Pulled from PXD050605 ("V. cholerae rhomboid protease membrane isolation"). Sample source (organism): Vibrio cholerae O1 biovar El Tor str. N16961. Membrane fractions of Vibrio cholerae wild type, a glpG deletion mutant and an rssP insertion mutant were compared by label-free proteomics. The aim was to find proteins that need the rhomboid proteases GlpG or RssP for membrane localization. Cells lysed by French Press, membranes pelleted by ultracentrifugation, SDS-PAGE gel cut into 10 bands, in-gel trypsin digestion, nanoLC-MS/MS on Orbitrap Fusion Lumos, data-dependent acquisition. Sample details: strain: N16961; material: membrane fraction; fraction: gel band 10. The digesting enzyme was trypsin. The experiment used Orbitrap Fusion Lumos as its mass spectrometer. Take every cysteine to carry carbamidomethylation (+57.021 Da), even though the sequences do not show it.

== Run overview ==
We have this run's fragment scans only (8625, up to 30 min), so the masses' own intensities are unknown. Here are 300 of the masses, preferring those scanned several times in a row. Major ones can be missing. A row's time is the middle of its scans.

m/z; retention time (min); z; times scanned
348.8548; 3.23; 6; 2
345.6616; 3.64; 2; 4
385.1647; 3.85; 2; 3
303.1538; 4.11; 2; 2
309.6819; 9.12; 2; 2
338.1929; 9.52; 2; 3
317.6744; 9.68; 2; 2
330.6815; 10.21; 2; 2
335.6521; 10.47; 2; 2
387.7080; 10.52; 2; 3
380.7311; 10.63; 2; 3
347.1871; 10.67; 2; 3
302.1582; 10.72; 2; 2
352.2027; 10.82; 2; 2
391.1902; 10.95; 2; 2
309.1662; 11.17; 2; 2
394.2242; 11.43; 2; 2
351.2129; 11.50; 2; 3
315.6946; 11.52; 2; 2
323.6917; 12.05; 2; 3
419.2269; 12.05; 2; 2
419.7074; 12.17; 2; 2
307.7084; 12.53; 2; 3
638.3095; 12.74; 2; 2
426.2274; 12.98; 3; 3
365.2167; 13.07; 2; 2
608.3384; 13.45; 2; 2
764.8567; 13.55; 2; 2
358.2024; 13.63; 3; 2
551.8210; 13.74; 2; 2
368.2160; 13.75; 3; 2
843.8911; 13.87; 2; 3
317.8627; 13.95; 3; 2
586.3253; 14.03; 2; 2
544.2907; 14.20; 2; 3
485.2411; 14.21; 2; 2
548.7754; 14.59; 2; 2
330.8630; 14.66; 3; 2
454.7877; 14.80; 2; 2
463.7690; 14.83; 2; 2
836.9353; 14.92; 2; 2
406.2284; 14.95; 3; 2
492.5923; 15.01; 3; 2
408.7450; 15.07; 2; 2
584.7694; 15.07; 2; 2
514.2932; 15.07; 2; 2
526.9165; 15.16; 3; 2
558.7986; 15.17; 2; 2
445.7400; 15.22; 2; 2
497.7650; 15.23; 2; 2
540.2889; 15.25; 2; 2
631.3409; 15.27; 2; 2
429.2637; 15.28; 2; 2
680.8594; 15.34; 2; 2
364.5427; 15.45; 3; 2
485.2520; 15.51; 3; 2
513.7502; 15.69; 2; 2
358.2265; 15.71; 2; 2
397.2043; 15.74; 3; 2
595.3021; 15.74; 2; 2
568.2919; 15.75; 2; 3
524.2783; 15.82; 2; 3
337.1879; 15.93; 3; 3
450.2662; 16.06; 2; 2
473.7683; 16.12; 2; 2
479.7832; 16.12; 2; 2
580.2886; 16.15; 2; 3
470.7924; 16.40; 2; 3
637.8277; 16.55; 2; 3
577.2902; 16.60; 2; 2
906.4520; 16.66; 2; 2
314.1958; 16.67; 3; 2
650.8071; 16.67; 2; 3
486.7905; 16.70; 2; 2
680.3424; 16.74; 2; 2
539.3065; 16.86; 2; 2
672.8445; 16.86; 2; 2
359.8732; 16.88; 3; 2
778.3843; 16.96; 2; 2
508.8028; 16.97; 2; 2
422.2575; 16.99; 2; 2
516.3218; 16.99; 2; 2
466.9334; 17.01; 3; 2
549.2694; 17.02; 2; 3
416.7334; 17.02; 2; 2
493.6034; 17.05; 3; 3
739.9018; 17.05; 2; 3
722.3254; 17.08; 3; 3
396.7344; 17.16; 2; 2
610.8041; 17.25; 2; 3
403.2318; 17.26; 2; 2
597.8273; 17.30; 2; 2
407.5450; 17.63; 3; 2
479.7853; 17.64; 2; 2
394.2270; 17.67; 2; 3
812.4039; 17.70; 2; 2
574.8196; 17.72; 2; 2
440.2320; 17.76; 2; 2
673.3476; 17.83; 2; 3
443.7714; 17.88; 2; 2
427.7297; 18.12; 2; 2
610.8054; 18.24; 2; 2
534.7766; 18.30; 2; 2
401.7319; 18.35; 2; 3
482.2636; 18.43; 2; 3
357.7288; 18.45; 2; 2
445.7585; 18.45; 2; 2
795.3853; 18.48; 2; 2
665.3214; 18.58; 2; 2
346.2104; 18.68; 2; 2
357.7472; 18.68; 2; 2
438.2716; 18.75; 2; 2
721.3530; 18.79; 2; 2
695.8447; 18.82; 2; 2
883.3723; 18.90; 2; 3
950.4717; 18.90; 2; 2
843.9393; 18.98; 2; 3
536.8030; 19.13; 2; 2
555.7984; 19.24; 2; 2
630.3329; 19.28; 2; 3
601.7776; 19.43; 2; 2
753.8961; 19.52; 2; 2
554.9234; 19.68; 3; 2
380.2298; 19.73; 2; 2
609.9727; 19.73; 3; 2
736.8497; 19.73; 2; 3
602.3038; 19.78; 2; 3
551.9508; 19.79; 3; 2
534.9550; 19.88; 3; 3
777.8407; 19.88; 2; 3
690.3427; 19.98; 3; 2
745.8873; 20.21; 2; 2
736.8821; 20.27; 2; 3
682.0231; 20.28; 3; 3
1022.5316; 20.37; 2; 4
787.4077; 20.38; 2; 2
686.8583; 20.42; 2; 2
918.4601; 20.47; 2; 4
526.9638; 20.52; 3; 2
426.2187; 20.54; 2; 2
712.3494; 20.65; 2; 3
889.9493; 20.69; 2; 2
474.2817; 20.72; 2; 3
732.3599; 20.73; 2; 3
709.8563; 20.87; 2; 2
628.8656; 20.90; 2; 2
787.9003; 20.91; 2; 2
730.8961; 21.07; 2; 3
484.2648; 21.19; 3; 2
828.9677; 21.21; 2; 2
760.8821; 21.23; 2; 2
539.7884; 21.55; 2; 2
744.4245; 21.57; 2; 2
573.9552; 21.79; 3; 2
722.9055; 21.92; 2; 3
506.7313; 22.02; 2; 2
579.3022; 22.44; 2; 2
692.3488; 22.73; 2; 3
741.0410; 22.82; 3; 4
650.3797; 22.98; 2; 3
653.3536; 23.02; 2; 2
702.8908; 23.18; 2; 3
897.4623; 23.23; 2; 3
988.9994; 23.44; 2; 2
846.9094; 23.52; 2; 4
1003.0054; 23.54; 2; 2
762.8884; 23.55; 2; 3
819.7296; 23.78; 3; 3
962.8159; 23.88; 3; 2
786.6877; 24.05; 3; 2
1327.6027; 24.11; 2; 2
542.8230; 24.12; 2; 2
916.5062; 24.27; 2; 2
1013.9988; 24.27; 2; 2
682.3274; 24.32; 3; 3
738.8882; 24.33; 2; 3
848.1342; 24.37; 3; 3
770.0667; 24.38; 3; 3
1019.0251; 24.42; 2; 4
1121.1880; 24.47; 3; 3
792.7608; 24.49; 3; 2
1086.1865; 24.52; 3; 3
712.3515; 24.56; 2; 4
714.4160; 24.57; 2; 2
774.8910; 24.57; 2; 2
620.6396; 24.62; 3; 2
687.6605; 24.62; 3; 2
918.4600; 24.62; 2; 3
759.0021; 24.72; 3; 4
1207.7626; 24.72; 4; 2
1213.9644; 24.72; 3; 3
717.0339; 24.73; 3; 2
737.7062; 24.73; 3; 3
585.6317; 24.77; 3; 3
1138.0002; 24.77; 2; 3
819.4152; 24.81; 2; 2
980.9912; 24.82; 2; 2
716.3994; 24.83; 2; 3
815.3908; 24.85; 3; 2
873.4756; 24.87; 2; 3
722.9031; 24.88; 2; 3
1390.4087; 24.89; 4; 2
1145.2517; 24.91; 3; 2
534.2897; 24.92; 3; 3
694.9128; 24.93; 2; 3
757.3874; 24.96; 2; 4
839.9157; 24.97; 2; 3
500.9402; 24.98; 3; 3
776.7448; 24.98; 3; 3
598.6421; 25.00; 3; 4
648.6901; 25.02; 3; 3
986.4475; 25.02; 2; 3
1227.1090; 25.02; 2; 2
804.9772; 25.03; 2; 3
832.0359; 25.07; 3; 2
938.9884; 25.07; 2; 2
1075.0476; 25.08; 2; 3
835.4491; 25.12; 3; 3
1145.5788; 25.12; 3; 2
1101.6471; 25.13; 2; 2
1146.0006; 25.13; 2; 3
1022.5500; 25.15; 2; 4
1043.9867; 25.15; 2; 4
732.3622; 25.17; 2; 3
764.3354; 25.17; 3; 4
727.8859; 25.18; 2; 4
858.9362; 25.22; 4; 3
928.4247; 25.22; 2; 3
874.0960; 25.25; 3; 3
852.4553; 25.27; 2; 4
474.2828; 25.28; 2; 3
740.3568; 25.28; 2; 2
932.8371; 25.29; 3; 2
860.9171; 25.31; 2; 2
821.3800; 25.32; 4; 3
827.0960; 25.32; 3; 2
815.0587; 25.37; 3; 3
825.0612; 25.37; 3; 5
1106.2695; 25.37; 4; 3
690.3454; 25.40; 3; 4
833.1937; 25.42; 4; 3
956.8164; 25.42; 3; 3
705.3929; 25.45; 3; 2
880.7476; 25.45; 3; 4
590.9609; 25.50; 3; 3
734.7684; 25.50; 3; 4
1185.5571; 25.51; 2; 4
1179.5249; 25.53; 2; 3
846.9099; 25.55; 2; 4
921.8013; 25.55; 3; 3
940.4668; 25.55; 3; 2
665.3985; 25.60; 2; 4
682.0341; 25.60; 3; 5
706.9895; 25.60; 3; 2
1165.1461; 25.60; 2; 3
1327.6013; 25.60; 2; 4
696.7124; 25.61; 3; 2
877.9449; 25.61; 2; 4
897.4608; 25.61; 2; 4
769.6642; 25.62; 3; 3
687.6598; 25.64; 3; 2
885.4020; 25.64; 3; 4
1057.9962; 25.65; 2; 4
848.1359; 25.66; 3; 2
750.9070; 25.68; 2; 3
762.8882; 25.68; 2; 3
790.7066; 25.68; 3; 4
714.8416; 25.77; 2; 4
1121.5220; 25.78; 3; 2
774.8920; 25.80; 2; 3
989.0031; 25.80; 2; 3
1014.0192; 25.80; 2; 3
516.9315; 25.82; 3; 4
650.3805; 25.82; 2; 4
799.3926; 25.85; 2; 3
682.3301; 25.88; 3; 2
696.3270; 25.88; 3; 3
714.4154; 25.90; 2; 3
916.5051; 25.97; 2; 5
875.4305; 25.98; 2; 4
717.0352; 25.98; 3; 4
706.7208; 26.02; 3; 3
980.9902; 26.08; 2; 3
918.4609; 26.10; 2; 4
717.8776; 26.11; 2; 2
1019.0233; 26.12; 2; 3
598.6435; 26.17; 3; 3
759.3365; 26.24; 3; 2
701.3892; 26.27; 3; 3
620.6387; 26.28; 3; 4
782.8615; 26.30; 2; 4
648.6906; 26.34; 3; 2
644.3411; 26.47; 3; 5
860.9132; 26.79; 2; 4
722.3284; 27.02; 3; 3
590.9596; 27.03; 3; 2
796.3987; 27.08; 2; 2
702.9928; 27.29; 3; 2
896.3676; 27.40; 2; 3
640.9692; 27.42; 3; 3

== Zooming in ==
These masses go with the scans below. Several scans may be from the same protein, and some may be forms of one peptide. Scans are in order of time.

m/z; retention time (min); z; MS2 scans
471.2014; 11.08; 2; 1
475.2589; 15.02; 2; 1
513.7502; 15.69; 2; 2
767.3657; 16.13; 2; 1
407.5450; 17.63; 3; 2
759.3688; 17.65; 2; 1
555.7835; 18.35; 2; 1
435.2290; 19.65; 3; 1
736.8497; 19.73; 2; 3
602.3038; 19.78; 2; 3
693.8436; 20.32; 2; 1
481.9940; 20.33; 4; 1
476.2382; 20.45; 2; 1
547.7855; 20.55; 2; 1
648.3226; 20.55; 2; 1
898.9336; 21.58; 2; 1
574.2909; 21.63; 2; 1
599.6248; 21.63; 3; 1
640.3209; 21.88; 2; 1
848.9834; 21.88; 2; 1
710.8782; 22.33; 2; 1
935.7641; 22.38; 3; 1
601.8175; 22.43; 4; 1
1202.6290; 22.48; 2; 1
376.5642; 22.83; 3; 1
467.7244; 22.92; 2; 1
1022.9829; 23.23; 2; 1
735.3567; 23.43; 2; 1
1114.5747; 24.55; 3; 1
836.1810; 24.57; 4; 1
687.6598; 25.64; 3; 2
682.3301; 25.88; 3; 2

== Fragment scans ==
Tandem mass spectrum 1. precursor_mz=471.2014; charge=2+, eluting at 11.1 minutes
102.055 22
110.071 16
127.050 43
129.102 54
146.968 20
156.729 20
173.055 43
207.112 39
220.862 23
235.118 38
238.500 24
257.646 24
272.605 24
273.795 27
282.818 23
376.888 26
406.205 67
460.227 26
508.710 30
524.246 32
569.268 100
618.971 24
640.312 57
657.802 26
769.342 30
Annotated peaks: 406.205 y4, 569.268 y5, 640.312 y6, 769.342 y7, 173.055 b2, 102.055 imm(E)
Best candidate: GDEAYSGSR
Probability: 99%
Source protein: Tryptophanase (tnaA, Q9KN05)

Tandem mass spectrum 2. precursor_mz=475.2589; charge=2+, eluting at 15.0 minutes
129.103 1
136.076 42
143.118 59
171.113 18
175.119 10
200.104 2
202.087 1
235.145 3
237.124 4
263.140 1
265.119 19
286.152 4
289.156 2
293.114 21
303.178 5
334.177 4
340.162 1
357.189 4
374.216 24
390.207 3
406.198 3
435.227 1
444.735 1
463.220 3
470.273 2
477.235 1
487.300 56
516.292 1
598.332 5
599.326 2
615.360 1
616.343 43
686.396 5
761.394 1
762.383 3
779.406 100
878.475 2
Annotated peaks: 175.119 y1, 303.178 y2, 374.216 y3, 487.300 y4, 616.343 y5, 779.406 y6, 390.207 y6++, 878.475 y7, 171.113 b2, 334.177 b3, 463.220 b4, 286.152 y2-NH3, 357.189 y3-NH3, 470.273 y4-NH3, 598.332 y5-H2O, 761.394 y6-H2O, 762.383 y6-NH3, 143.118 a2, 435.227 a4, 200.104 AQ internal, 235.145 VY-CO internal, 263.140 VY internal, 265.119 YE-CO internal, 293.114 YE internal, 406.198 YEI internal, 477.235 YEIA internal, 136.076 imm(Y)
Best candidate: AVYEIAQR
Probability: 99%
Source protein: Tryptophanase (tnaA, Q9KN05)

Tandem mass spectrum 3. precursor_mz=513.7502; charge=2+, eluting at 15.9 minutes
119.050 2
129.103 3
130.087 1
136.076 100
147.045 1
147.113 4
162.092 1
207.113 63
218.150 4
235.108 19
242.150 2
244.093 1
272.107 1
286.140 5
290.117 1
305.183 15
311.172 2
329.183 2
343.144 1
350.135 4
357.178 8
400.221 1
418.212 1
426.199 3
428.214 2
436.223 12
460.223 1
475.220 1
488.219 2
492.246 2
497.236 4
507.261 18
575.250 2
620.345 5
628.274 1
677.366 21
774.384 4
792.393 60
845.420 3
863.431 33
Annotated peaks: 147.113 y1, 218.150 y2, 305.183 y3, 436.223 y4, 507.261 y5, 620.345 y6, 677.366 y7, 792.393 y8, 863.431 y9, 235.108 b2, 350.135 b3, 129.103 y1-H2O, 130.087 y1-NH3, 418.212 y4-H2O, 774.384 y8-H2O, 845.420 y9-H2O, 207.113 a2, 242.150 GLA internal, 244.093 ADG internal, 272.107 AMS-H2O internal, 286.140 DGL internal, 290.117 AMS internal, 357.178 ADGL internal, 136.076 imm(Y)
Best candidate: YADGLAMSAK
Probability: 99%
Source protein: Tryptophanase (tnaA, Q9KN05)

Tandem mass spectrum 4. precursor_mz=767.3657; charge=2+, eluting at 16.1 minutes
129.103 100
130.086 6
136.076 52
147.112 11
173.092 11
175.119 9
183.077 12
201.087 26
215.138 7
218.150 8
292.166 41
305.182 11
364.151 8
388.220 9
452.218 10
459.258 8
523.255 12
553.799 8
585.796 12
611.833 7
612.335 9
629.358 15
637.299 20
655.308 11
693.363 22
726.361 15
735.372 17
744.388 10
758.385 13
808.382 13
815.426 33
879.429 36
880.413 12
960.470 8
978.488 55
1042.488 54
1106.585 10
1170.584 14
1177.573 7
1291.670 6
Against scan 3, this peptide measures about 507.23 Da heavier. Recurring here: that scan's y1, y2 and y3.
Annotated peaks: 147.112 y1, 218.150 y2, 305.182 y3, 452.218 y4, 523.255 y5, 693.363 y7, 808.382 y8, 879.429 y9, 1042.488 y10, 1170.584 y11, 585.796 y11++, 201.087 b2, 364.151 b3, 655.308 b5, 129.103 y1-H2O, 130.086 y1-NH3, 388.220 y4-CH4SO, 459.258 y5-CH4SO, 629.358 y7-CH4SO, 744.388 y8-CH4SO, 815.426 y9-CH4SO, 978.488 y10-CH4SO, 1106.585 y11-CH4SO, 553.799 y11-CH4SO++, 183.077 b2-H2O, 637.299 b5-H2O, 173.092 a2, 735.372 precursor-CH4SO++, 292.166 YK internal, 136.076 imm(Y)
Best candidate: EAYKYADGLAM(ox)SAK
Probability: 99%
Source protein: Tryptophanase (tnaA, Q9KN05)

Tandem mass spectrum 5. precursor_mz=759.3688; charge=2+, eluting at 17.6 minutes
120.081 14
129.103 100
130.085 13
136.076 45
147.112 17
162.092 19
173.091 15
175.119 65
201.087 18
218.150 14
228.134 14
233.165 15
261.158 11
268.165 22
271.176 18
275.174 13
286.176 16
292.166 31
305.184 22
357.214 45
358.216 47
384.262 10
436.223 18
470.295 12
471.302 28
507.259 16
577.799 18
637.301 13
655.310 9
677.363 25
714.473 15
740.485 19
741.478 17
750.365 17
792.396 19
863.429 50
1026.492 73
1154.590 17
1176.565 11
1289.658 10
Relative to scan 4, the neutral mass is about 15.99 Da lighter. Recurring here: scan 4's b2, b5, y1, y2 and y3. Shifted by that mass: that scan's y4 to 436.223, y5 to 507.259, y7 to 677.363, y8 to 792.396, y9 to 863.429.
Annotated peaks: 147.112 y1, 218.150 y2, 305.184 y3, 436.223 y4, 507.259 y5, 677.363 y7, 792.396 y8, 863.429 y9, 1026.492 y10, 1154.590 y11, 577.799 y11++, 201.087 b2, 655.310 b5, 129.103 y1-H2O, 130.085 y1-NH3, 637.301 b5-H2O, 173.091 a2, 750.365 precursor-H2O++, 292.166 YK internal, 136.076 imm(Y)
Best candidate: EAYKYADGLAMSAK
Probability: 99%
Source protein: Tryptophanase (tnaA, Q9KN05)

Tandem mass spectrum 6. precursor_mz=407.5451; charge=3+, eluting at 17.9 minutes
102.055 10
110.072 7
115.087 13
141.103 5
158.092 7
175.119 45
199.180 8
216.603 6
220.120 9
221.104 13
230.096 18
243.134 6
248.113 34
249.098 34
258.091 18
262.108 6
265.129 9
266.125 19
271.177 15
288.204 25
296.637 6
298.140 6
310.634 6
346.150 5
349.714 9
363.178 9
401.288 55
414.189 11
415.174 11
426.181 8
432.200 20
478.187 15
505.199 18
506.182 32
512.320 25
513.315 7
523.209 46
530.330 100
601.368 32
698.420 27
Annotated peaks: 175.119 y1, 288.204 y2, 401.288 y3, 530.330 y4, 601.368 y5, 698.420 y6, 349.714 y6++, 266.125 b2, 363.178 b3, 523.209 b4, 262.108 b4++, 310.634 b5++, 346.150 b6++, 158.092 y1-NH3, 271.177 y2-NH3, 512.320 y4-H2O, 248.113 b2-H2O, 249.098 b2-NH3, 505.199 b4-H2O, 506.182 b4-NH3, 230.096 PC-CO internal, 243.134 EL internal, 258.091 PC internal, 298.140 PAE internal, 426.181 PCPA internal, 102.055 imm(E), 110.072 imm(H)
Best candidate: QHPCPAELLR
Probability: 99%
Source protein: Tryptophanase (tnaA, Q9KN05)

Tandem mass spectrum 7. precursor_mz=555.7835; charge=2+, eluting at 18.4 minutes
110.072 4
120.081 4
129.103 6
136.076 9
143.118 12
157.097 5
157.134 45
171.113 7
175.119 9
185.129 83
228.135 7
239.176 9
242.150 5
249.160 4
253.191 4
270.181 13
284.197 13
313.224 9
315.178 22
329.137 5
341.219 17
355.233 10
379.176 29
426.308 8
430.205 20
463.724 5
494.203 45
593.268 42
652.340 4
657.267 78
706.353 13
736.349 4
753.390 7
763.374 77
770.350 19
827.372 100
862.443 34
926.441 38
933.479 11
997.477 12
Annotated peaks: 175.119 y1, 379.176 y3, 494.203 y4, 657.267 y5, 329.137 y5++, 770.350 y6, 827.372 y7, 926.441 y8, 463.724 y8++, 997.477 y9, 185.129 b2, 284.197 b3, 341.219 b4, 315.178 y3-CH4SO, 430.205 y4-CH4SO, 593.268 y5-CH4SO, 706.353 y6-CH4SO, 763.374 y7-CH4SO, 862.443 y8-CH4SO, 933.479 y9-CH4SO, 157.134 a2, 313.224 a4, 129.103 VG-CO internal, 143.118 AV-CO internal, 157.097 VG internal, 171.113 AV internal, 228.135 AVG internal, 270.181 VGL internal, 136.076 imm(Y)
Best candidate: LAVGLYDGM(ox)R
Probability: 99%
Source protein: Tryptophanase (tnaA, Q9KN05)

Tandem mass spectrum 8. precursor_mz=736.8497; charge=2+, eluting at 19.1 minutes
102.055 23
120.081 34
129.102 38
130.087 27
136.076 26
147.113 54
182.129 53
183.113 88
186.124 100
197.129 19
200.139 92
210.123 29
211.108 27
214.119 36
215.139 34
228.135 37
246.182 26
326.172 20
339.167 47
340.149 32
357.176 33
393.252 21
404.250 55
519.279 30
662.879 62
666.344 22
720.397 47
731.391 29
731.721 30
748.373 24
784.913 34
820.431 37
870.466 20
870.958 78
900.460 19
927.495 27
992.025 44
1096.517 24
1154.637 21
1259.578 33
Annotated peaks: 147.113 y1, 246.182 y2, 404.250 y4, 519.279 y5, 666.344 y6, 1096.517 y10, 1259.578 y11, 214.119 b2, 129.102 y1-H2O, 130.087 y1-NH3, 186.124 a2, 102.055 imm(E), 120.081 imm(F), 136.076 imm(Y)
Best candidate: NVYTEEAFDTGVK
Probability: 99%
Source protein: Tryptophanase (tnaA, Q9KN05)

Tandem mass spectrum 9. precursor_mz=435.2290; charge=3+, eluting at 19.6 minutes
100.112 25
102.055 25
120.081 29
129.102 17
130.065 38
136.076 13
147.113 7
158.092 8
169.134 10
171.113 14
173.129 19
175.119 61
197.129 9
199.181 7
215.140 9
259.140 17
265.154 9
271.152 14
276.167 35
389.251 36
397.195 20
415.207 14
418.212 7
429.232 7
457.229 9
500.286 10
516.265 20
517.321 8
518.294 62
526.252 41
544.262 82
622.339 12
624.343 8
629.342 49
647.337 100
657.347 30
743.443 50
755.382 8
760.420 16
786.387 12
Annotated peaks: 175.119 y1, 276.167 y2, 389.251 y3, 518.294 y4, 647.337 y5, 760.420 y6, 271.152 b2, 457.229 b3, 544.262 b4, 657.347 b5, 786.387 b6, 158.092 y1-NH3, 259.140 y2-NH3, 500.286 y4-H2O, 526.252 b4-H2O, 516.265 a4, 197.129 IT-H2O internal, 215.140 IT internal, 102.055 imm(E)
Best candidate: RNWSIEEITR
Probability: 99%
Source protein: Tryptophanase (tnaA, Q9KN05)

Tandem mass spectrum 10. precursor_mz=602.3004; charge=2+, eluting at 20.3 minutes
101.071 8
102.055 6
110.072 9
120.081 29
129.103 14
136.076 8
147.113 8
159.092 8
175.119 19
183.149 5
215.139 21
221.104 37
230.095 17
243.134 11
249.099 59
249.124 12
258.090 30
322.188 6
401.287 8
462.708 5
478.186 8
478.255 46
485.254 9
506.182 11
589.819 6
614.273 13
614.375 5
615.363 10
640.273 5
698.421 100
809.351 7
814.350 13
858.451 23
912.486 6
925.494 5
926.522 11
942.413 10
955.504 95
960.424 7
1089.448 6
Against scan 6, the neutral mass is about 17.03 Da lighter. The peaks in common include that scan's y1, y3 and y6. Moved by the same mass: that scan's b2 to 249.099, b4 to 506.182.
Annotated peaks: 175.119 y1, 401.287 y3, 698.421 y6, 858.451 y7, 955.504 y8, 478.255 y8++, 249.099 b2, 506.182 b4, 221.104 a2, 478.186 a4, 215.139 EL-CO internal, 230.095 PC-CO internal, 243.134 EL internal, 258.090 PC internal, 101.071 imm(Q), 102.055 imm(E), 110.072 imm(H)
Best candidate: (pyro)-QHPCPAELLR
Probability: 99%
Source protein: Tryptophanase (tnaA, Q9KN05)

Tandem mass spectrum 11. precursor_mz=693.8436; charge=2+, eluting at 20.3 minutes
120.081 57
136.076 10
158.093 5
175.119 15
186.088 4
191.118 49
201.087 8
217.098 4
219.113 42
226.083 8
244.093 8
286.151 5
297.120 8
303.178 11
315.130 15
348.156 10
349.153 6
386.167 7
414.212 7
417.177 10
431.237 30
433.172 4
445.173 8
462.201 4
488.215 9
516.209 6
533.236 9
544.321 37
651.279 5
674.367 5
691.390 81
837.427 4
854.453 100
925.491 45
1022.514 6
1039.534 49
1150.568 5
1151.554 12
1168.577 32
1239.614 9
Annotated peaks: 175.119 y1, 303.178 y2, 431.237 y3, 544.321 y4, 691.390 y5, 854.453 y6, 925.491 y7, 1039.534 y8, 1168.577 y9, 1239.614 y10, 219.113 b2, 348.156 b3, 462.201 b4, 533.236 b5, 158.093 y1-NH3, 286.151 y2-NH3, 414.212 y3-NH3, 674.367 y5-NH3, 837.427 y6-NH3, 1022.514 y8-NH3, 1150.568 y9-H2O, 1151.554 y9-NH3, 445.173 b4-NH3, 516.209 b5-NH3, 191.118 a2, 186.088 NA internal, 201.087 AE internal, 226.083 EN-H2O internal, 244.093 EN internal, 297.120 AEN-H2O internal, 315.130 AEN internal, 349.153 NAY internal, 386.167 AENA internal, 120.081 imm(F), 136.076 imm(Y)
Best candidate: FAENAYFIQQR
Probability: 99%
Source protein: Tryptophanase (tnaA, Q9KN05)

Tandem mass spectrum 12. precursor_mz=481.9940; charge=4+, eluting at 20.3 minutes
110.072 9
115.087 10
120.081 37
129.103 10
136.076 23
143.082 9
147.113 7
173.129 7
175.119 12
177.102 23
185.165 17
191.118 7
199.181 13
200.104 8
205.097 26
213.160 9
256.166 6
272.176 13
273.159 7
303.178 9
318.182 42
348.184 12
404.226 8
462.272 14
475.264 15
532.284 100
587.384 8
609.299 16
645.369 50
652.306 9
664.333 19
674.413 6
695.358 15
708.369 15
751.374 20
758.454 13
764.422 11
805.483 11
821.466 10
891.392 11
Annotated peaks: none made
Best candidate: none found

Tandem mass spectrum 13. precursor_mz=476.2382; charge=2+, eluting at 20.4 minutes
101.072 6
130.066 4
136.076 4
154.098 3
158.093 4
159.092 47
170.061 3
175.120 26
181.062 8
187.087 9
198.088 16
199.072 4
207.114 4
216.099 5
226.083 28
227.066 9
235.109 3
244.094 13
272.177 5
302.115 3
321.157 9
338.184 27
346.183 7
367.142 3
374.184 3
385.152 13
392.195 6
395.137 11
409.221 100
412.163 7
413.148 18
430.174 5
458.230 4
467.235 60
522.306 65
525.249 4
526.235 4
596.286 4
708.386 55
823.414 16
Annotated peaks: 175.120 y1, 338.184 y2, 409.221 y3, 522.306 y4, 708.386 y5, 823.414 y6, 244.094 b2, 430.174 b3, 158.093 y1-NH3, 321.157 y2-NH3, 392.195 y3-NH3, 346.183 y5-NH3++, 226.083 b2-H2O, 227.066 b2-NH3, 412.163 b3-H2O, 413.148 b3-NH3, 525.249 b4-H2O, 526.235 b4-NH3, 596.286 b5-H2O, 101.072 a1, 216.099 a2, 467.235 precursor-H2O++, 207.114 AY-CO internal, 235.109 AY internal, 302.115 DW internal, 136.076 imm(Y), 159.092 imm(W)
Best candidate: QDWLAYR
Probability: 99%
Source protein: Tryptophanase (tnaA, Q9KN05)

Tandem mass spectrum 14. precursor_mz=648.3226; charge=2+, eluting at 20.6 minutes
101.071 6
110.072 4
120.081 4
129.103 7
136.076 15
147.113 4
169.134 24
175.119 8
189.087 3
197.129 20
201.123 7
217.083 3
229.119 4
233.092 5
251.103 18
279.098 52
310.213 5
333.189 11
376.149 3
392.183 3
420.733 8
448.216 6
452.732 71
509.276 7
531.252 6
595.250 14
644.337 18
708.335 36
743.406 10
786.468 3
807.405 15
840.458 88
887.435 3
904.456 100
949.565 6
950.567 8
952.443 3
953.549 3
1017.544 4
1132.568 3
Annotated peaks: 175.119 y1, 333.189 y3, 448.216 y4, 595.250 y5, 708.335 y6, 807.405 y7, 904.456 y8, 452.732 y8++, 1017.544 y9, 509.276 y9++, 1132.568 y10, 279.098 b2, 392.183 b3, 531.252 y5-CH4SO, 644.337 y6-CH4SO, 743.406 y7-CH4SO, 840.458 y8-CH4SO, 887.435 y8-NH3, 420.733 y8-CH4SO++, 953.549 y9-CH4SO, 251.103 a2, 169.134 PV-CO internal, 197.129 PV internal, 201.123 DI-CO internal, 229.119 DI internal, 310.213 IPV internal, 136.076 imm(Y)
Best candidate: YDIPVIM(ox)DSAR
Probability: 90%
Source protein: Tryptophanase (tnaA, Q9KN05)

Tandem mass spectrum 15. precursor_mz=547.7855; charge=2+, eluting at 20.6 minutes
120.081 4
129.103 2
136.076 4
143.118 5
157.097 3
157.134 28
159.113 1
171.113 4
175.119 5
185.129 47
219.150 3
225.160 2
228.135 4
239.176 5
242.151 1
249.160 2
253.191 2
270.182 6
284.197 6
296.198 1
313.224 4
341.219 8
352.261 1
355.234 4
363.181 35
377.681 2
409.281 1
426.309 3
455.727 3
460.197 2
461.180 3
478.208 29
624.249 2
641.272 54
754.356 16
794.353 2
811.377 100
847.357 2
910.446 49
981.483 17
Relative to scan 7, this peptide measures about 16.00 Da lighter. Shared peaks include that scan's b2, b3, b4 and y1. Shifted by that mass: that scan's y3 to 363.181, y4 to 478.208, y5 to 641.272, y6 to 754.356, y7 to 811.377.
Annotated peaks: 175.119 y1, 363.181 y3, 478.208 y4, 641.272 y5, 754.356 y6, 377.681 y6++, 811.377 y7, 910.446 y8, 455.727 y8++, 981.483 y9, 185.129 b2, 284.197 b3, 341.219 b4, 460.197 y4-H2O, 461.180 y4-NH3, 624.249 y5-NH3, 794.353 y7-NH3, 157.134 a2, 313.224 a4, 129.103 VG-CO internal, 143.118 AV-CO internal, 157.097 VG internal, 171.113 AV internal, 228.135 AVG internal, 270.182 VGL internal, 136.076 imm(Y)
Best candidate: LAVGLYDGMR
Probability: 99%
Source protein: Tryptophanase (tnaA, Q9KN05)

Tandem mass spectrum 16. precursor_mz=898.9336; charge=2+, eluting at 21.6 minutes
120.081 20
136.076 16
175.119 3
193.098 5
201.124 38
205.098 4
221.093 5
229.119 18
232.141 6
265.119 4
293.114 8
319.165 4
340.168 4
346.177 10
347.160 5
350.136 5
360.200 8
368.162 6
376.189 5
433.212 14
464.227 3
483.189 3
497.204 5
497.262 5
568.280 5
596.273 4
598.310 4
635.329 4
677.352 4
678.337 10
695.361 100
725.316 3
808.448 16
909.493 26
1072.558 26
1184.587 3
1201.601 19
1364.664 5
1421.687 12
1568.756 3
Annotated peaks: 175.119 y1, 232.141 y2, 360.200 y3, 497.262 y4, 598.310 y5, 695.361 y6, 808.448 y7, 909.493 y8, 1072.558 y9, 1201.601 y10, 1364.664 y11, 1421.687 y12, 1568.756 y13, 229.119 b2, 376.189 b3, 433.212 b4, 596.273 b5, 725.316 b6, 677.352 y6-H2O, 678.337 y6-NH3, 201.124 a2, 568.280 a5, 193.098 GY-CO internal, 205.098 FG internal, 221.093 GY internal, 265.119 YT internal, 293.114 YE internal, 350.136 GYE internal, 368.162 FGY internal, 464.227 PTHQ internal, 497.204 FGYE internal, 120.081 imm(F), 136.076 imm(Y)
Best candidate: DIFGYEYTIPTHQGR
Probability: 99%
Source protein: Tryptophanase (tnaA, Q9KN05)

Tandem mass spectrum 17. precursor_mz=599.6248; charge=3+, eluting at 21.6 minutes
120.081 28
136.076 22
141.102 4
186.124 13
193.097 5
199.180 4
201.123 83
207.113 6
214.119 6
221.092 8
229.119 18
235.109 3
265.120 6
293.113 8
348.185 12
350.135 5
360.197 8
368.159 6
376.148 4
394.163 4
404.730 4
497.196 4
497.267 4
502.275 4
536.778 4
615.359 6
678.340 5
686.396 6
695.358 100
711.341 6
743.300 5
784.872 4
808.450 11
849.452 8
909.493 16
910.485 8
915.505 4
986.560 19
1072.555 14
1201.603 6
Same neutral mass as scan 16, at another charge and at about the same time. Shared peaks include that scan's b2, y3, y4, y6, y7, y8, y9 and y10.
Annotated peaks: 360.197 y3, 497.267 y4, 695.358 y6, 348.185 y6++, 808.450 y7, 404.730 y7++, 909.493 y8, 1072.555 y9, 536.778 y9++, 1201.603 y10, 711.341 y12++, 784.872 y13++, 229.119 b2, 678.340 y6-NH3, 201.123 a2, 193.097 GY-CO internal, 221.092 GY internal, 265.120 YT internal, 293.113 YE internal, 350.135 GYE internal, 368.159 FGY internal, 376.148 EYT-H2O internal, 394.163 EYT internal, 120.081 imm(F), 136.076 imm(Y)
Best candidate: DIFGYEYTIPTHQGR
Probability: 99%
Source protein: Tryptophanase (tnaA, Q9KN05)

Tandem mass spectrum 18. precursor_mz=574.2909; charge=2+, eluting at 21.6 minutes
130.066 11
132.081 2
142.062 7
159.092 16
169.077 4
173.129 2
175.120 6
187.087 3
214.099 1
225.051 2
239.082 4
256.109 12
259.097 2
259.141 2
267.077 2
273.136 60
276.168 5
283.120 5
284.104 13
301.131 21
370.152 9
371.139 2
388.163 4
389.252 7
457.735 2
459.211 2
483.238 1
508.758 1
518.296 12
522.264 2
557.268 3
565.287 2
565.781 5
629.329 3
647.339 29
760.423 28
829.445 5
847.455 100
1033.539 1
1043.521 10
Relative to scan 9, the neutral mass is about 156.10 Da lighter. Shared peaks include scan 9's y1, y2, y3, y4, y5 and y6. Moved by the same mass: scan 9's b3 to 301.131 (b2 here), b4 to 388.163 (b3 here).
Annotated peaks: 175.120 y1, 276.168 y2, 389.252 y3, 518.296 y4, 647.339 y5, 760.423 y6, 847.455 y7, 1033.539 y8, 301.131 b2, 388.163 b3, 259.141 y2-NH3, 629.329 y5-H2O, 829.445 y7-H2O, 508.758 y8-NH3++, 283.120 b2-H2O, 284.104 b2-NH3, 370.152 b3-H2O, 371.139 b3-NH3, 483.238 b4-H2O, 273.136 a2, 565.287 precursor-H2O++, 565.781 precursor-NH3++, 459.211 SIEE internal, 159.092 imm(W)
Best candidate: NWSIEEITR
Probability: 99%
Source protein: Tryptophanase (tnaA, Q9KN05)

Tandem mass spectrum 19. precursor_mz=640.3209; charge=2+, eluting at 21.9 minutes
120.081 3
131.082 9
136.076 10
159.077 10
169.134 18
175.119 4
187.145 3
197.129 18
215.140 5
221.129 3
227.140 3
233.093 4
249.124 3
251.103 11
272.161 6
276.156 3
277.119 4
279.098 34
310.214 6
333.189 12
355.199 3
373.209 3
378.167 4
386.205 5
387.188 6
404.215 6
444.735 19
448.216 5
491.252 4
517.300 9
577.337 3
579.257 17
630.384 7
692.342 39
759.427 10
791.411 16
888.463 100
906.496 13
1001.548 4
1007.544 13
Compared with scan 14, this peptide measures about 16.00 Da lighter. The peaks in common include scan 14's b2, y1, y3 and y4. Moved by the same mass, divided by the ion's charge: that scan's y5 to 579.257, y6 to 692.342, y7 to 791.411, y8 to 888.463, y8++ to 444.735.
Annotated peaks: 175.119 y1, 333.189 y3, 448.216 y4, 579.257 y5, 692.342 y6, 791.411 y7, 888.463 y8, 444.735 y8++, 1001.548 y9, 279.098 b2, 251.103 a2, 169.134 PV-CO internal, 197.129 PV internal, 310.214 IPV internal, 136.076 imm(Y)
Best candidate: YDIPVIMDSAR
Probability: 99%
Source protein: Tryptophanase (tnaA, Q9KN05)
Apparently also in the isolation window: SALTFEIIQEK, 2+, precursor 639.85. Ions: 159.077 b2, 272.161 b3, 276.156 y2, 373.209 b4, 404.215 y3, 517.300 y4, 630.384 y5, 759.427 y6, 906.496 y7, 1007.544 y8

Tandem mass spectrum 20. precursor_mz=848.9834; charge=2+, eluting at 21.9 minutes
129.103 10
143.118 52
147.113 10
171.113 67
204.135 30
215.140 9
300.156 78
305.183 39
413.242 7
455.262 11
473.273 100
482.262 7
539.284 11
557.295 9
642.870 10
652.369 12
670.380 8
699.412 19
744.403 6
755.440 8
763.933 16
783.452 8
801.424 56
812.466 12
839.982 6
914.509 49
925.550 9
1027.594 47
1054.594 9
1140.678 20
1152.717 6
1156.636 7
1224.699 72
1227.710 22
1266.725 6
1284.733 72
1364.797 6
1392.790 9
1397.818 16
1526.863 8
Annotated peaks: 147.113 y1, 204.135 y2, 305.183 y3, 473.273 y5, 744.403 y7, 801.424 y8, 914.509 y9, 1027.594 y10, 1140.678 y11, 1227.710 y12, 1284.733 y13, 642.870 y13++, 1397.818 y14, 699.412 y14++, 1526.863 y15, 763.933 y15++, 171.113 b2, 300.156 b3, 413.242 b4, 557.295 b6, 670.380 b7, 1224.699 b12, 1392.790 b14, 129.103 y1-H2O, 455.262 y5-H2O, 1266.725 y13-H2O, 539.284 b6-H2O, 652.369 b7-H2O, 143.118 a2, 1364.797 a14, 839.982 precursor-H2O++
Best candidate: AVEIGSLLLGRDPATGK
Probability: 99%
Source protein: Tryptophanase (tnaA, Q9KN05)

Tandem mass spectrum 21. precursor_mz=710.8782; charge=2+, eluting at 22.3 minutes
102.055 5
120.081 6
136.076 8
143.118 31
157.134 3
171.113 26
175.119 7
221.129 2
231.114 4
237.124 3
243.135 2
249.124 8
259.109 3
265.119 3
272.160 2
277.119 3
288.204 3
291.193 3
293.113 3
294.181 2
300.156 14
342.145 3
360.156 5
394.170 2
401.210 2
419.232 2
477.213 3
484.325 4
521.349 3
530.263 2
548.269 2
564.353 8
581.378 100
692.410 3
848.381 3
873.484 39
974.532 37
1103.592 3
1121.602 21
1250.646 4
Annotated peaks: 175.119 y1, 288.204 y2, 484.325 y4, 581.378 y5, 873.484 y7, 974.532 y8, 1121.602 y9, 1250.646 y10, 171.113 b2, 300.156 b3, 548.269 b5, 564.353 y5-NH3, 692.410 y6-H2O, 1103.592 y9-H2O, 530.263 b5-H2O, 143.118 a2, 272.160 a3, 221.129 FT-CO internal, 231.114 FT-H2O internal, 237.124 TY-CO internal, 243.135 LE internal, 249.124 FT internal, 259.109 EF-H2O internal, 265.119 TY internal, 277.119 EF internal, 293.113 YE internal, 294.181 PPV internal, 102.055 imm(E), 120.081 imm(F), 136.076 imm(Y)
Best candidate: GLEFTYEPPVLR
Probability: 99%
Source protein: Tryptophanase (tnaA, Q9KN05)

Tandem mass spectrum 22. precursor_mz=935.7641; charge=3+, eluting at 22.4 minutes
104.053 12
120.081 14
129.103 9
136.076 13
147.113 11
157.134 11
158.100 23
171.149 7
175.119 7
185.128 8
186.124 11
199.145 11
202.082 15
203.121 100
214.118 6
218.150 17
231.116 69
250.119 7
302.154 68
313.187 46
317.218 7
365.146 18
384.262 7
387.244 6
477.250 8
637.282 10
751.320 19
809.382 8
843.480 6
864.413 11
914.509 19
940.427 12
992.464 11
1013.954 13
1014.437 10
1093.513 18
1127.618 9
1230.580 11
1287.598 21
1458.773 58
Annotated peaks: 147.113 y1, 218.150 y2, 317.218 y3, 477.250 y4, 637.282 y5, 751.320 y6, 864.413 y7, 992.464 y8, 1093.513 y9, 1230.580 y10, 1287.598 y11, 809.382 y14++, 940.427 y16++, 1013.954 y17++, 231.116 b2, 302.154 b3, 129.103 y1-H2O, 203.121 a2, 157.134 AL-CO internal, 185.128 AL internal, 202.082 SN internal, 365.146 SNY internal, 104.053 imm(M), 120.081 imm(F), 136.076 imm(Y)
Best candidate: MVALSNYFFDTTQGHTQINCCVAK
Probability: 99%
Source protein: Tryptophanase (tnaA, Q9KN05)
Apparently also in the isolation window: VVNVPSFNVAANDVVAVR, 2+, precursor 935.51. Ions: 175.119 y1, 199.145 b2, 313.187 b3, 914.509 y9, 1127.618 y11, 1458.773 y14

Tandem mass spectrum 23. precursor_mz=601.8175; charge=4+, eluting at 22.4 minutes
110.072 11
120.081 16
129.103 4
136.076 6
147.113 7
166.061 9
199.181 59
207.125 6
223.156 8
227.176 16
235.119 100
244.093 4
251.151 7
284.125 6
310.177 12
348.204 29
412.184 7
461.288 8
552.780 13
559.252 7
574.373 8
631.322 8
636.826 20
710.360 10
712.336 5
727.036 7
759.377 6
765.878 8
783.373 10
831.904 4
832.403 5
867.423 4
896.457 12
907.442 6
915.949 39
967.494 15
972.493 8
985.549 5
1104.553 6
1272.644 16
Annotated peaks: 147.113 y1, 310.177 y2, 712.336 y5, 783.373 y6, 896.457 y7, 967.494 y8, 1104.553 y9, 552.780 y9++, 1272.644 y11, 636.826 y11++, 710.360 y12++, 831.904 y14++, 867.423 y15++, 915.949 y16++, 972.493 y17++, 227.176 b2, 461.288 b4, 574.373 b5, 985.549 b9, 129.103 y1-H2O, 765.878 y13-NH3++, 907.442 y16-NH3++, 199.181 a2, 207.125 PH-CO internal, 223.156 HI-CO internal, 235.119 PH internal, 244.093 DQ internal, 251.151 HI internal, 284.125 PAD internal, 348.204 LPH internal, 412.184 PADQ internal, 559.252 PADQF internal, 631.322 PHIPAD internal, 110.072 imm(H), 120.081 imm(F), 136.076 imm(Y), 832.403 y14++ iso1
Best candidate: LLPHIPADQFPAHALACELYK
Probability: 99%
Source protein: Tryptophanase (tnaA, Q9KN05)

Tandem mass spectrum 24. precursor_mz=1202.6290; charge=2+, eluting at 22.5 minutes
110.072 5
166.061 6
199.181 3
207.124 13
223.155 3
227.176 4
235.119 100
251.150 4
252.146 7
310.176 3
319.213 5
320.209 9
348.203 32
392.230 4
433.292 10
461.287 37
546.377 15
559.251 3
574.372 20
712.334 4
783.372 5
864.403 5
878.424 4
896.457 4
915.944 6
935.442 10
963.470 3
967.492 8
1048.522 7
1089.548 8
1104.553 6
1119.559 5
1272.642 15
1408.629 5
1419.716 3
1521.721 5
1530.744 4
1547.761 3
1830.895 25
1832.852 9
The same neutral mass as scan 23, at another charge and at about the same time. Shared peaks include that scan's y2, y5, y6, y7, y8, y9, y11 and y16++.
Annotated peaks: 310.176 y2, 712.334 y5, 783.372 y6, 896.457 y7, 967.492 y8, 1104.553 y9, 1272.642 y11, 1419.716 y12, 1547.761 y13, 1830.895 y16, 915.944 y16++, 1089.548 y19++, 227.176 b2, 461.287 b4, 574.372 b5, 1530.744 y13-NH3, 199.181 a2, 433.292 a4, 546.377 a5, 348.203 LPH internal, 559.251 PADQF internal, 110.072 imm(H)
Best candidate: LLPHIPADQFPAHALACELYK
Probability: 99%
Source protein: Tryptophanase (tnaA, Q9KN05)

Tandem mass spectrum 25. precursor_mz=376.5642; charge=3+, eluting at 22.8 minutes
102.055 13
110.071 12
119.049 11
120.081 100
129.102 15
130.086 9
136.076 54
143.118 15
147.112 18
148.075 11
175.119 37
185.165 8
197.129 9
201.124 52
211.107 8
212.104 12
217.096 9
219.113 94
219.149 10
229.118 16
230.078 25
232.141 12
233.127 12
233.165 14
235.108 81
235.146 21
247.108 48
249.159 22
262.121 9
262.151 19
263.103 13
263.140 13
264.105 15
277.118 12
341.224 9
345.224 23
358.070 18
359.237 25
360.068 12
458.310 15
Compared with scan 20, the neutral mass is about 569.28 Da lighter. Moved by the same mass: that scan's y7 to 175.119 (y1 here), y8 to 232.141 (y2 here), y9 to 345.224 (y3 here), y10 to 458.310 (y4 here).
Annotated peaks: 175.119 y1, 232.141 y2, 345.224 y3, 458.310 y4, 143.118 a2, 102.055 imm(E)
Best candidate: AVEIGSLLLGR
Probability: 90%
Source protein: Tryptophanase (tnaA, Q9KN05)

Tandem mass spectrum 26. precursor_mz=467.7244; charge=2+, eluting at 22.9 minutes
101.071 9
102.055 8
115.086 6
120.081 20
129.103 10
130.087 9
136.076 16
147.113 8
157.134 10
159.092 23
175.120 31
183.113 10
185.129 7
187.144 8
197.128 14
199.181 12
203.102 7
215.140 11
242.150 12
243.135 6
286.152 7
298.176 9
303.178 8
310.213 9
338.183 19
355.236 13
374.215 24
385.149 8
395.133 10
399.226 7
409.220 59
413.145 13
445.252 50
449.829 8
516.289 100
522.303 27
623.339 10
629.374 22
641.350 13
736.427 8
Relative to scan 13, the neutral mass is about 17.03 Da lighter. Recurring here: scan 13's y1, y2, y3 and y4. Moved by the same mass: scan 13's b3 to 413.145.
Annotated peaks: 175.120 y1, 338.183 y2, 409.220 y3, 522.303 y4, 413.145 b3, 395.133 b3-H2O, 385.149 a3, 101.071 imm(Q), 136.076 imm(Y), 159.092 imm(W)
Best candidate: (pyro)-QDWLAYR
Probability: 99%
Source protein: Tryptophanase (tnaA, Q9KN05)

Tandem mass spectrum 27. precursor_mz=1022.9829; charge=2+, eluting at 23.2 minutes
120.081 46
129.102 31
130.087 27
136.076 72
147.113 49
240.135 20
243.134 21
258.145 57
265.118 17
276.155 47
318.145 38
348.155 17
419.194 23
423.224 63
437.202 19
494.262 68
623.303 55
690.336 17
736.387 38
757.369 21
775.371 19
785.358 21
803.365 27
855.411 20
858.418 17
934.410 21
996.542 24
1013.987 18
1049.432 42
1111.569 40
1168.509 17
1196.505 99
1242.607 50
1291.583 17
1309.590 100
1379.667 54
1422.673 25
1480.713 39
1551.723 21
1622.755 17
Annotated peaks: 147.113 y1, 276.155 y2, 423.224 y3, 494.262 y4, 623.303 y5, 736.387 y6, 996.542 y8, 1111.569 y9, 1242.607 y10, 1379.667 y11, 690.336 y11++, 1480.713 y12, 855.411 y14++, 437.202 b4, 803.365 b7, 934.410 b8, 1049.432 b9, 1196.505 b10, 1309.590 b11, 1422.673 b12, 1551.723 b13, 1622.755 b14, 129.102 y1-H2O, 130.087 y1-NH3, 258.145 y2-H2O, 318.145 b3-H2O, 419.194 b4-H2O, 785.358 b7-H2O, 1291.583 b11-H2O, 775.371 a7, 1168.509 a10, 1013.987 precursor-H2O++, 243.134 IE internal, 265.118 TY internal, 348.155 EAF internal, 120.081 imm(F), 136.076 imm(Y)
Best candidate: ATYTQTHMDFIIEAFEK
Probability: 99%
Source protein: Tryptophanase (tnaA, Q9KN05)

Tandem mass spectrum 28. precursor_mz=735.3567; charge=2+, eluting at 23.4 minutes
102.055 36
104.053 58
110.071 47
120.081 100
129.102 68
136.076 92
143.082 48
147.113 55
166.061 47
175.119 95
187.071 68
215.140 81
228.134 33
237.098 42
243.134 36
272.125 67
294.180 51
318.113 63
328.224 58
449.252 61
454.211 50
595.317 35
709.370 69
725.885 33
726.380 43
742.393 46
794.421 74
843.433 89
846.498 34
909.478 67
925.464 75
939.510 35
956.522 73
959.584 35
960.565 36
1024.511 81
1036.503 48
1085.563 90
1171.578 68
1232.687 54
Annotated peaks: 147.113 y1, 294.180 y2, 454.211 y3, 794.421 y7, 925.464 y8, 187.071 b2, 318.113 b3, 129.102 y1-H2O, 1036.503 y9-NH3, 228.134 GGL internal, 104.053 imm(M), 120.081 imm(F)
Best candidate: DAMVQMGGLLCFK
Probability: 90%
Source protein: Tryptophanase (tnaA, Q9KN05)
Apparently also in the isolation window: AAEIELTFVASYR, 2+, precursor 735.38. Ions: 143.082 b2, 175.119 y1, 272.125 b3, 595.317 y5, 843.433 y7, 956.522 y8, 1085.563 y9

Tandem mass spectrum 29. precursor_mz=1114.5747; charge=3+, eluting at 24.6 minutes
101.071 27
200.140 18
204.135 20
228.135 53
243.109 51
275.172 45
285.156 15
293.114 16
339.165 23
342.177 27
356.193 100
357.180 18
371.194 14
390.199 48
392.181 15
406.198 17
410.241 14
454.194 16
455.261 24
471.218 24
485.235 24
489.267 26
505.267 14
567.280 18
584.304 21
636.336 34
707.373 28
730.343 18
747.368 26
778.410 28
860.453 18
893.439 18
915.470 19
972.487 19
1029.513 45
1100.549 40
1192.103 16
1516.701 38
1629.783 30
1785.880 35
Annotated peaks: 204.135 y2, 275.172 y3, 390.199 y4, 489.267 y5, 636.336 y6, 707.373 y7, 778.410 y8, 915.470 y9, 972.487 y10, 1029.513 y11, 1100.549 y12, 1516.701 y15, 1629.783 y16, 1785.880 y18, 893.439 y18++, 1192.103 y24++, 228.135 b2, 356.193 b3, 455.261 b4, 584.304 b5, 747.368 b6, 860.453 b7, 339.165 b3-NH3, 567.280 b5-NH3, 730.343 b6-NH3, 200.140 a2, 243.109 NQ internal, 285.156 NGL internal, 293.114 EY internal, 342.177 NQV internal, 357.180 QVE internal, 371.194 GLEA internal, 392.181 VEY internal, 406.198 EYL internal, 471.218 NQVE internal, 505.267 VEYL internal, 101.071 imm(Q)
Best candidate: INQVEYLVNGLEAIGVICQQAGGHAAFVDAGK
Probability: 99%
Source protein: Tryptophanase (tnaA, Q9KN05)

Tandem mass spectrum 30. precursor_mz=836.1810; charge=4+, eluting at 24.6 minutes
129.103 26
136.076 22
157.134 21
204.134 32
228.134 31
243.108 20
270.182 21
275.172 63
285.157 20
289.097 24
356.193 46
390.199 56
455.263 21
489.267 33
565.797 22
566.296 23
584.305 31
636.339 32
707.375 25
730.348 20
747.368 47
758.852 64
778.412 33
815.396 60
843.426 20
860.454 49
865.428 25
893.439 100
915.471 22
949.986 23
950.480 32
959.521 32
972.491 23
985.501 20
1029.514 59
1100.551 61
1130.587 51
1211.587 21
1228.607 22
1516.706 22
The same neutral mass as scan 29, at another charge and at about the same time. Recurring here: scan 29's y7, y8, y9, y10, y11, y12, y15 and y18++.
Annotated peaks: 204.134 y2, 275.172 y3, 390.199 y4, 489.267 y5, 636.339 y6, 707.375 y7, 778.412 y8, 915.471 y9, 972.491 y10, 1029.514 y11, 1100.551 y12, 1228.607 y13, 1516.706 y15, 758.852 y15++, 815.396 y16++, 893.439 y18++, 949.986 y19++, 985.501 y20++, 228.134 b2, 356.193 b3, 455.263 b4, 584.305 b5, 747.368 b6, 860.454 b7, 959.521 b8, 1130.587 b10, 129.103 y1-H2O, 1211.587 y13-NH3, 566.296 b5-H2O, 730.348 b6-NH3, 843.426 b7-NH3, 243.108 NQ internal, 270.182 IGV internal, 285.157 NGL internal, 289.097 CQ internal, 136.076 imm(Y), 950.480 y19++ iso1
Best candidate: INQVEYLVNGLEAIGVICQQAGGHAAFVDAGK
Probability: 99%
Source protein: Tryptophanase (tnaA, Q9KN05)

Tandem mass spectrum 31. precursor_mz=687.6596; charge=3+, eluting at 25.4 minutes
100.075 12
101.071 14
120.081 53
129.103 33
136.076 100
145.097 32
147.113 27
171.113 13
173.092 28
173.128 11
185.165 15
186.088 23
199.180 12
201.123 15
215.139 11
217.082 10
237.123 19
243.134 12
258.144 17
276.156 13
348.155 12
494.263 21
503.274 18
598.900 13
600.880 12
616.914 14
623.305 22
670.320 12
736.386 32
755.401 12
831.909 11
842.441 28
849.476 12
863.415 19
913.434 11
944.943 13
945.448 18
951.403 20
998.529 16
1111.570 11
Against scan 27, the neutral mass is about 16.01 Da heavier. The peaks in common include that scan's y1, y2, y4, y5, y6 and y9. Moved by the same mass, divided by the ion's charge: that scan's y14++ to 863.415.
Annotated peaks: 147.113 y1, 276.156 y2, 494.263 y4, 623.305 y5, 736.386 y6, 849.476 y7, 1111.570 y9, 863.415 y14++, 944.943 y15++, 173.092 b2, 129.103 y1-H2O, 258.144 y2-H2O, 145.097 a2, 215.139 IE-CO internal, 243.134 IE internal, 348.155 EAF internal, 101.071 imm(Q), 120.081 imm(F), 136.076 imm(Y), 945.448 y15++ iso1
Best candidate: ATYTQTHM(ox)DFIIEAFEK
Probability: 99%
Source protein: Tryptophanase (tnaA, Q9KN05)

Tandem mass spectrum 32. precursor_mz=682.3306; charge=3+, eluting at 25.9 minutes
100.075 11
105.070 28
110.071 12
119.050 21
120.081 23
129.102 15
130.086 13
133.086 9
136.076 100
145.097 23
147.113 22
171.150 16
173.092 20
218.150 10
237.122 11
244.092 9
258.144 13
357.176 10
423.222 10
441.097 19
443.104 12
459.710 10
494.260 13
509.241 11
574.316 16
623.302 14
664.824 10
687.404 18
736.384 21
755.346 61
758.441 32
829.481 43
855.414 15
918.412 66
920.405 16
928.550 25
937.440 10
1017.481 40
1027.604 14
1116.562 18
The same neutral mass as scan 27, at another charge, but 3 min later. The peaks in common include that scan's y1, y3, y4, y5, y6 and y14++.
Annotated peaks: 147.113 y1, 423.222 y3, 494.260 y4, 623.302 y5, 736.384 y6, 855.414 y14++, 173.092 b2, 129.102 y1-H2O, 130.086 y1-NH3, 258.144 y2-H2O, 145.097 a2, 110.071 imm(H), 120.081 imm(F), 136.076 imm(Y)
Best candidate: ATYTQTHMDFIIEAFEK
Probability: 90%
Source protein: Tryptophanase (tnaA, Q9KN05)
Apparently also in the isolation window: HFEVNAGYVVVAALNELAK, 3+, precursor 682.03. Ions: 218.150 y2, 574.316 y5, 687.404 y6, 755.346 b7, 758.441 y7, 829.481 y8, 918.412 b8, 928.550 y9, 1017.481 b9

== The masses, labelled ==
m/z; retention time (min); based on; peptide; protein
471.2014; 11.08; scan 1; GDEAYSGSR; tnaA
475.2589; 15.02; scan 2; AVYEIAQR; tnaA
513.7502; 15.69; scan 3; YADGLAMSAK; tnaA
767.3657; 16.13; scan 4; EAYKYADGLAM(ox)SAK; tnaA
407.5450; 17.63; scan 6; QHPCPAELLR; tnaA
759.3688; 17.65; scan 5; EAYKYADGLAMSAK; tnaA
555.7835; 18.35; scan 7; LAVGLYDGM(ox)R; tnaA
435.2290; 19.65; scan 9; RNWSIEEITR; tnaA
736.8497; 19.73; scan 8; NVYTEEAFDTGVK; tnaA
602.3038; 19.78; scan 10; (pyro)-QHPCPAELLR; tnaA
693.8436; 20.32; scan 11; FAENAYFIQQR; tnaA
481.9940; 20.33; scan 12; unknown; -
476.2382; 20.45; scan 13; QDWLAYR; tnaA
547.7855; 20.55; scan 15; LAVGLYDGMR; tnaA
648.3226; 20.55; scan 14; YDIPVIM(ox)DSAR; tnaA
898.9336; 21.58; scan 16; DIFGYEYTIPTHQGR; tnaA
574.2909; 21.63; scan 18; NWSIEEITR; tnaA
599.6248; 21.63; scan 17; DIFGYEYTIPTHQGR; tnaA
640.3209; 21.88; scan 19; YDIPVIMDSAR; tnaA
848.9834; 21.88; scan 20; AVEIGSLLLGRDPATGK; tnaA
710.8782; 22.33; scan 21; GLEFTYEPPVLR; tnaA
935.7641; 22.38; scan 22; MVALSNYFFDTTQGHTQINCCVAK; tnaA
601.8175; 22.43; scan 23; LLPHIPADQFPAHALACELYK; tnaA
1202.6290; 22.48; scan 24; LLPHIPADQFPAHALACELYK; tnaA
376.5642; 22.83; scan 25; AVEIGSLLLGR; tnaA
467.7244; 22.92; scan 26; (pyro)-QDWLAYR; tnaA
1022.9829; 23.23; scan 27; ATYTQTHMDFIIEAFEK; tnaA
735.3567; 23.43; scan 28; DAMVQMGGLLCFK; tnaA
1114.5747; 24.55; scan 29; INQVEYLVNGLEAIGVICQQAGGHAAFVDAGK; tnaA
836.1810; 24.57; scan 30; INQVEYLVNGLEAIGVICQQAGGHAAFVDAGK; tnaA
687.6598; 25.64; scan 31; ATYTQTHM(ox)DFIIEAFEK; tnaA
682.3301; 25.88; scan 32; ATYTQTHMDFIIEAFEK; tnaA

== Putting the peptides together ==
- Scans 1, 2, 3, 4, 5, 6, 7, 8, 9, 10, 11, 13, 14, 15, 16, 17, 18, 19, 20, 21, 22, 23, 24, 25, 26, 27, 28, 29, 30, 31 and 32: 21 peptides of Tryptophanase (tnaA, Q9KN05). These scans cover residues 70-78, 89-103, 128-164, 212-241, 246-269, 271-283, 318-387, 393-419, 425-441 and 451-462 of its 472 residues.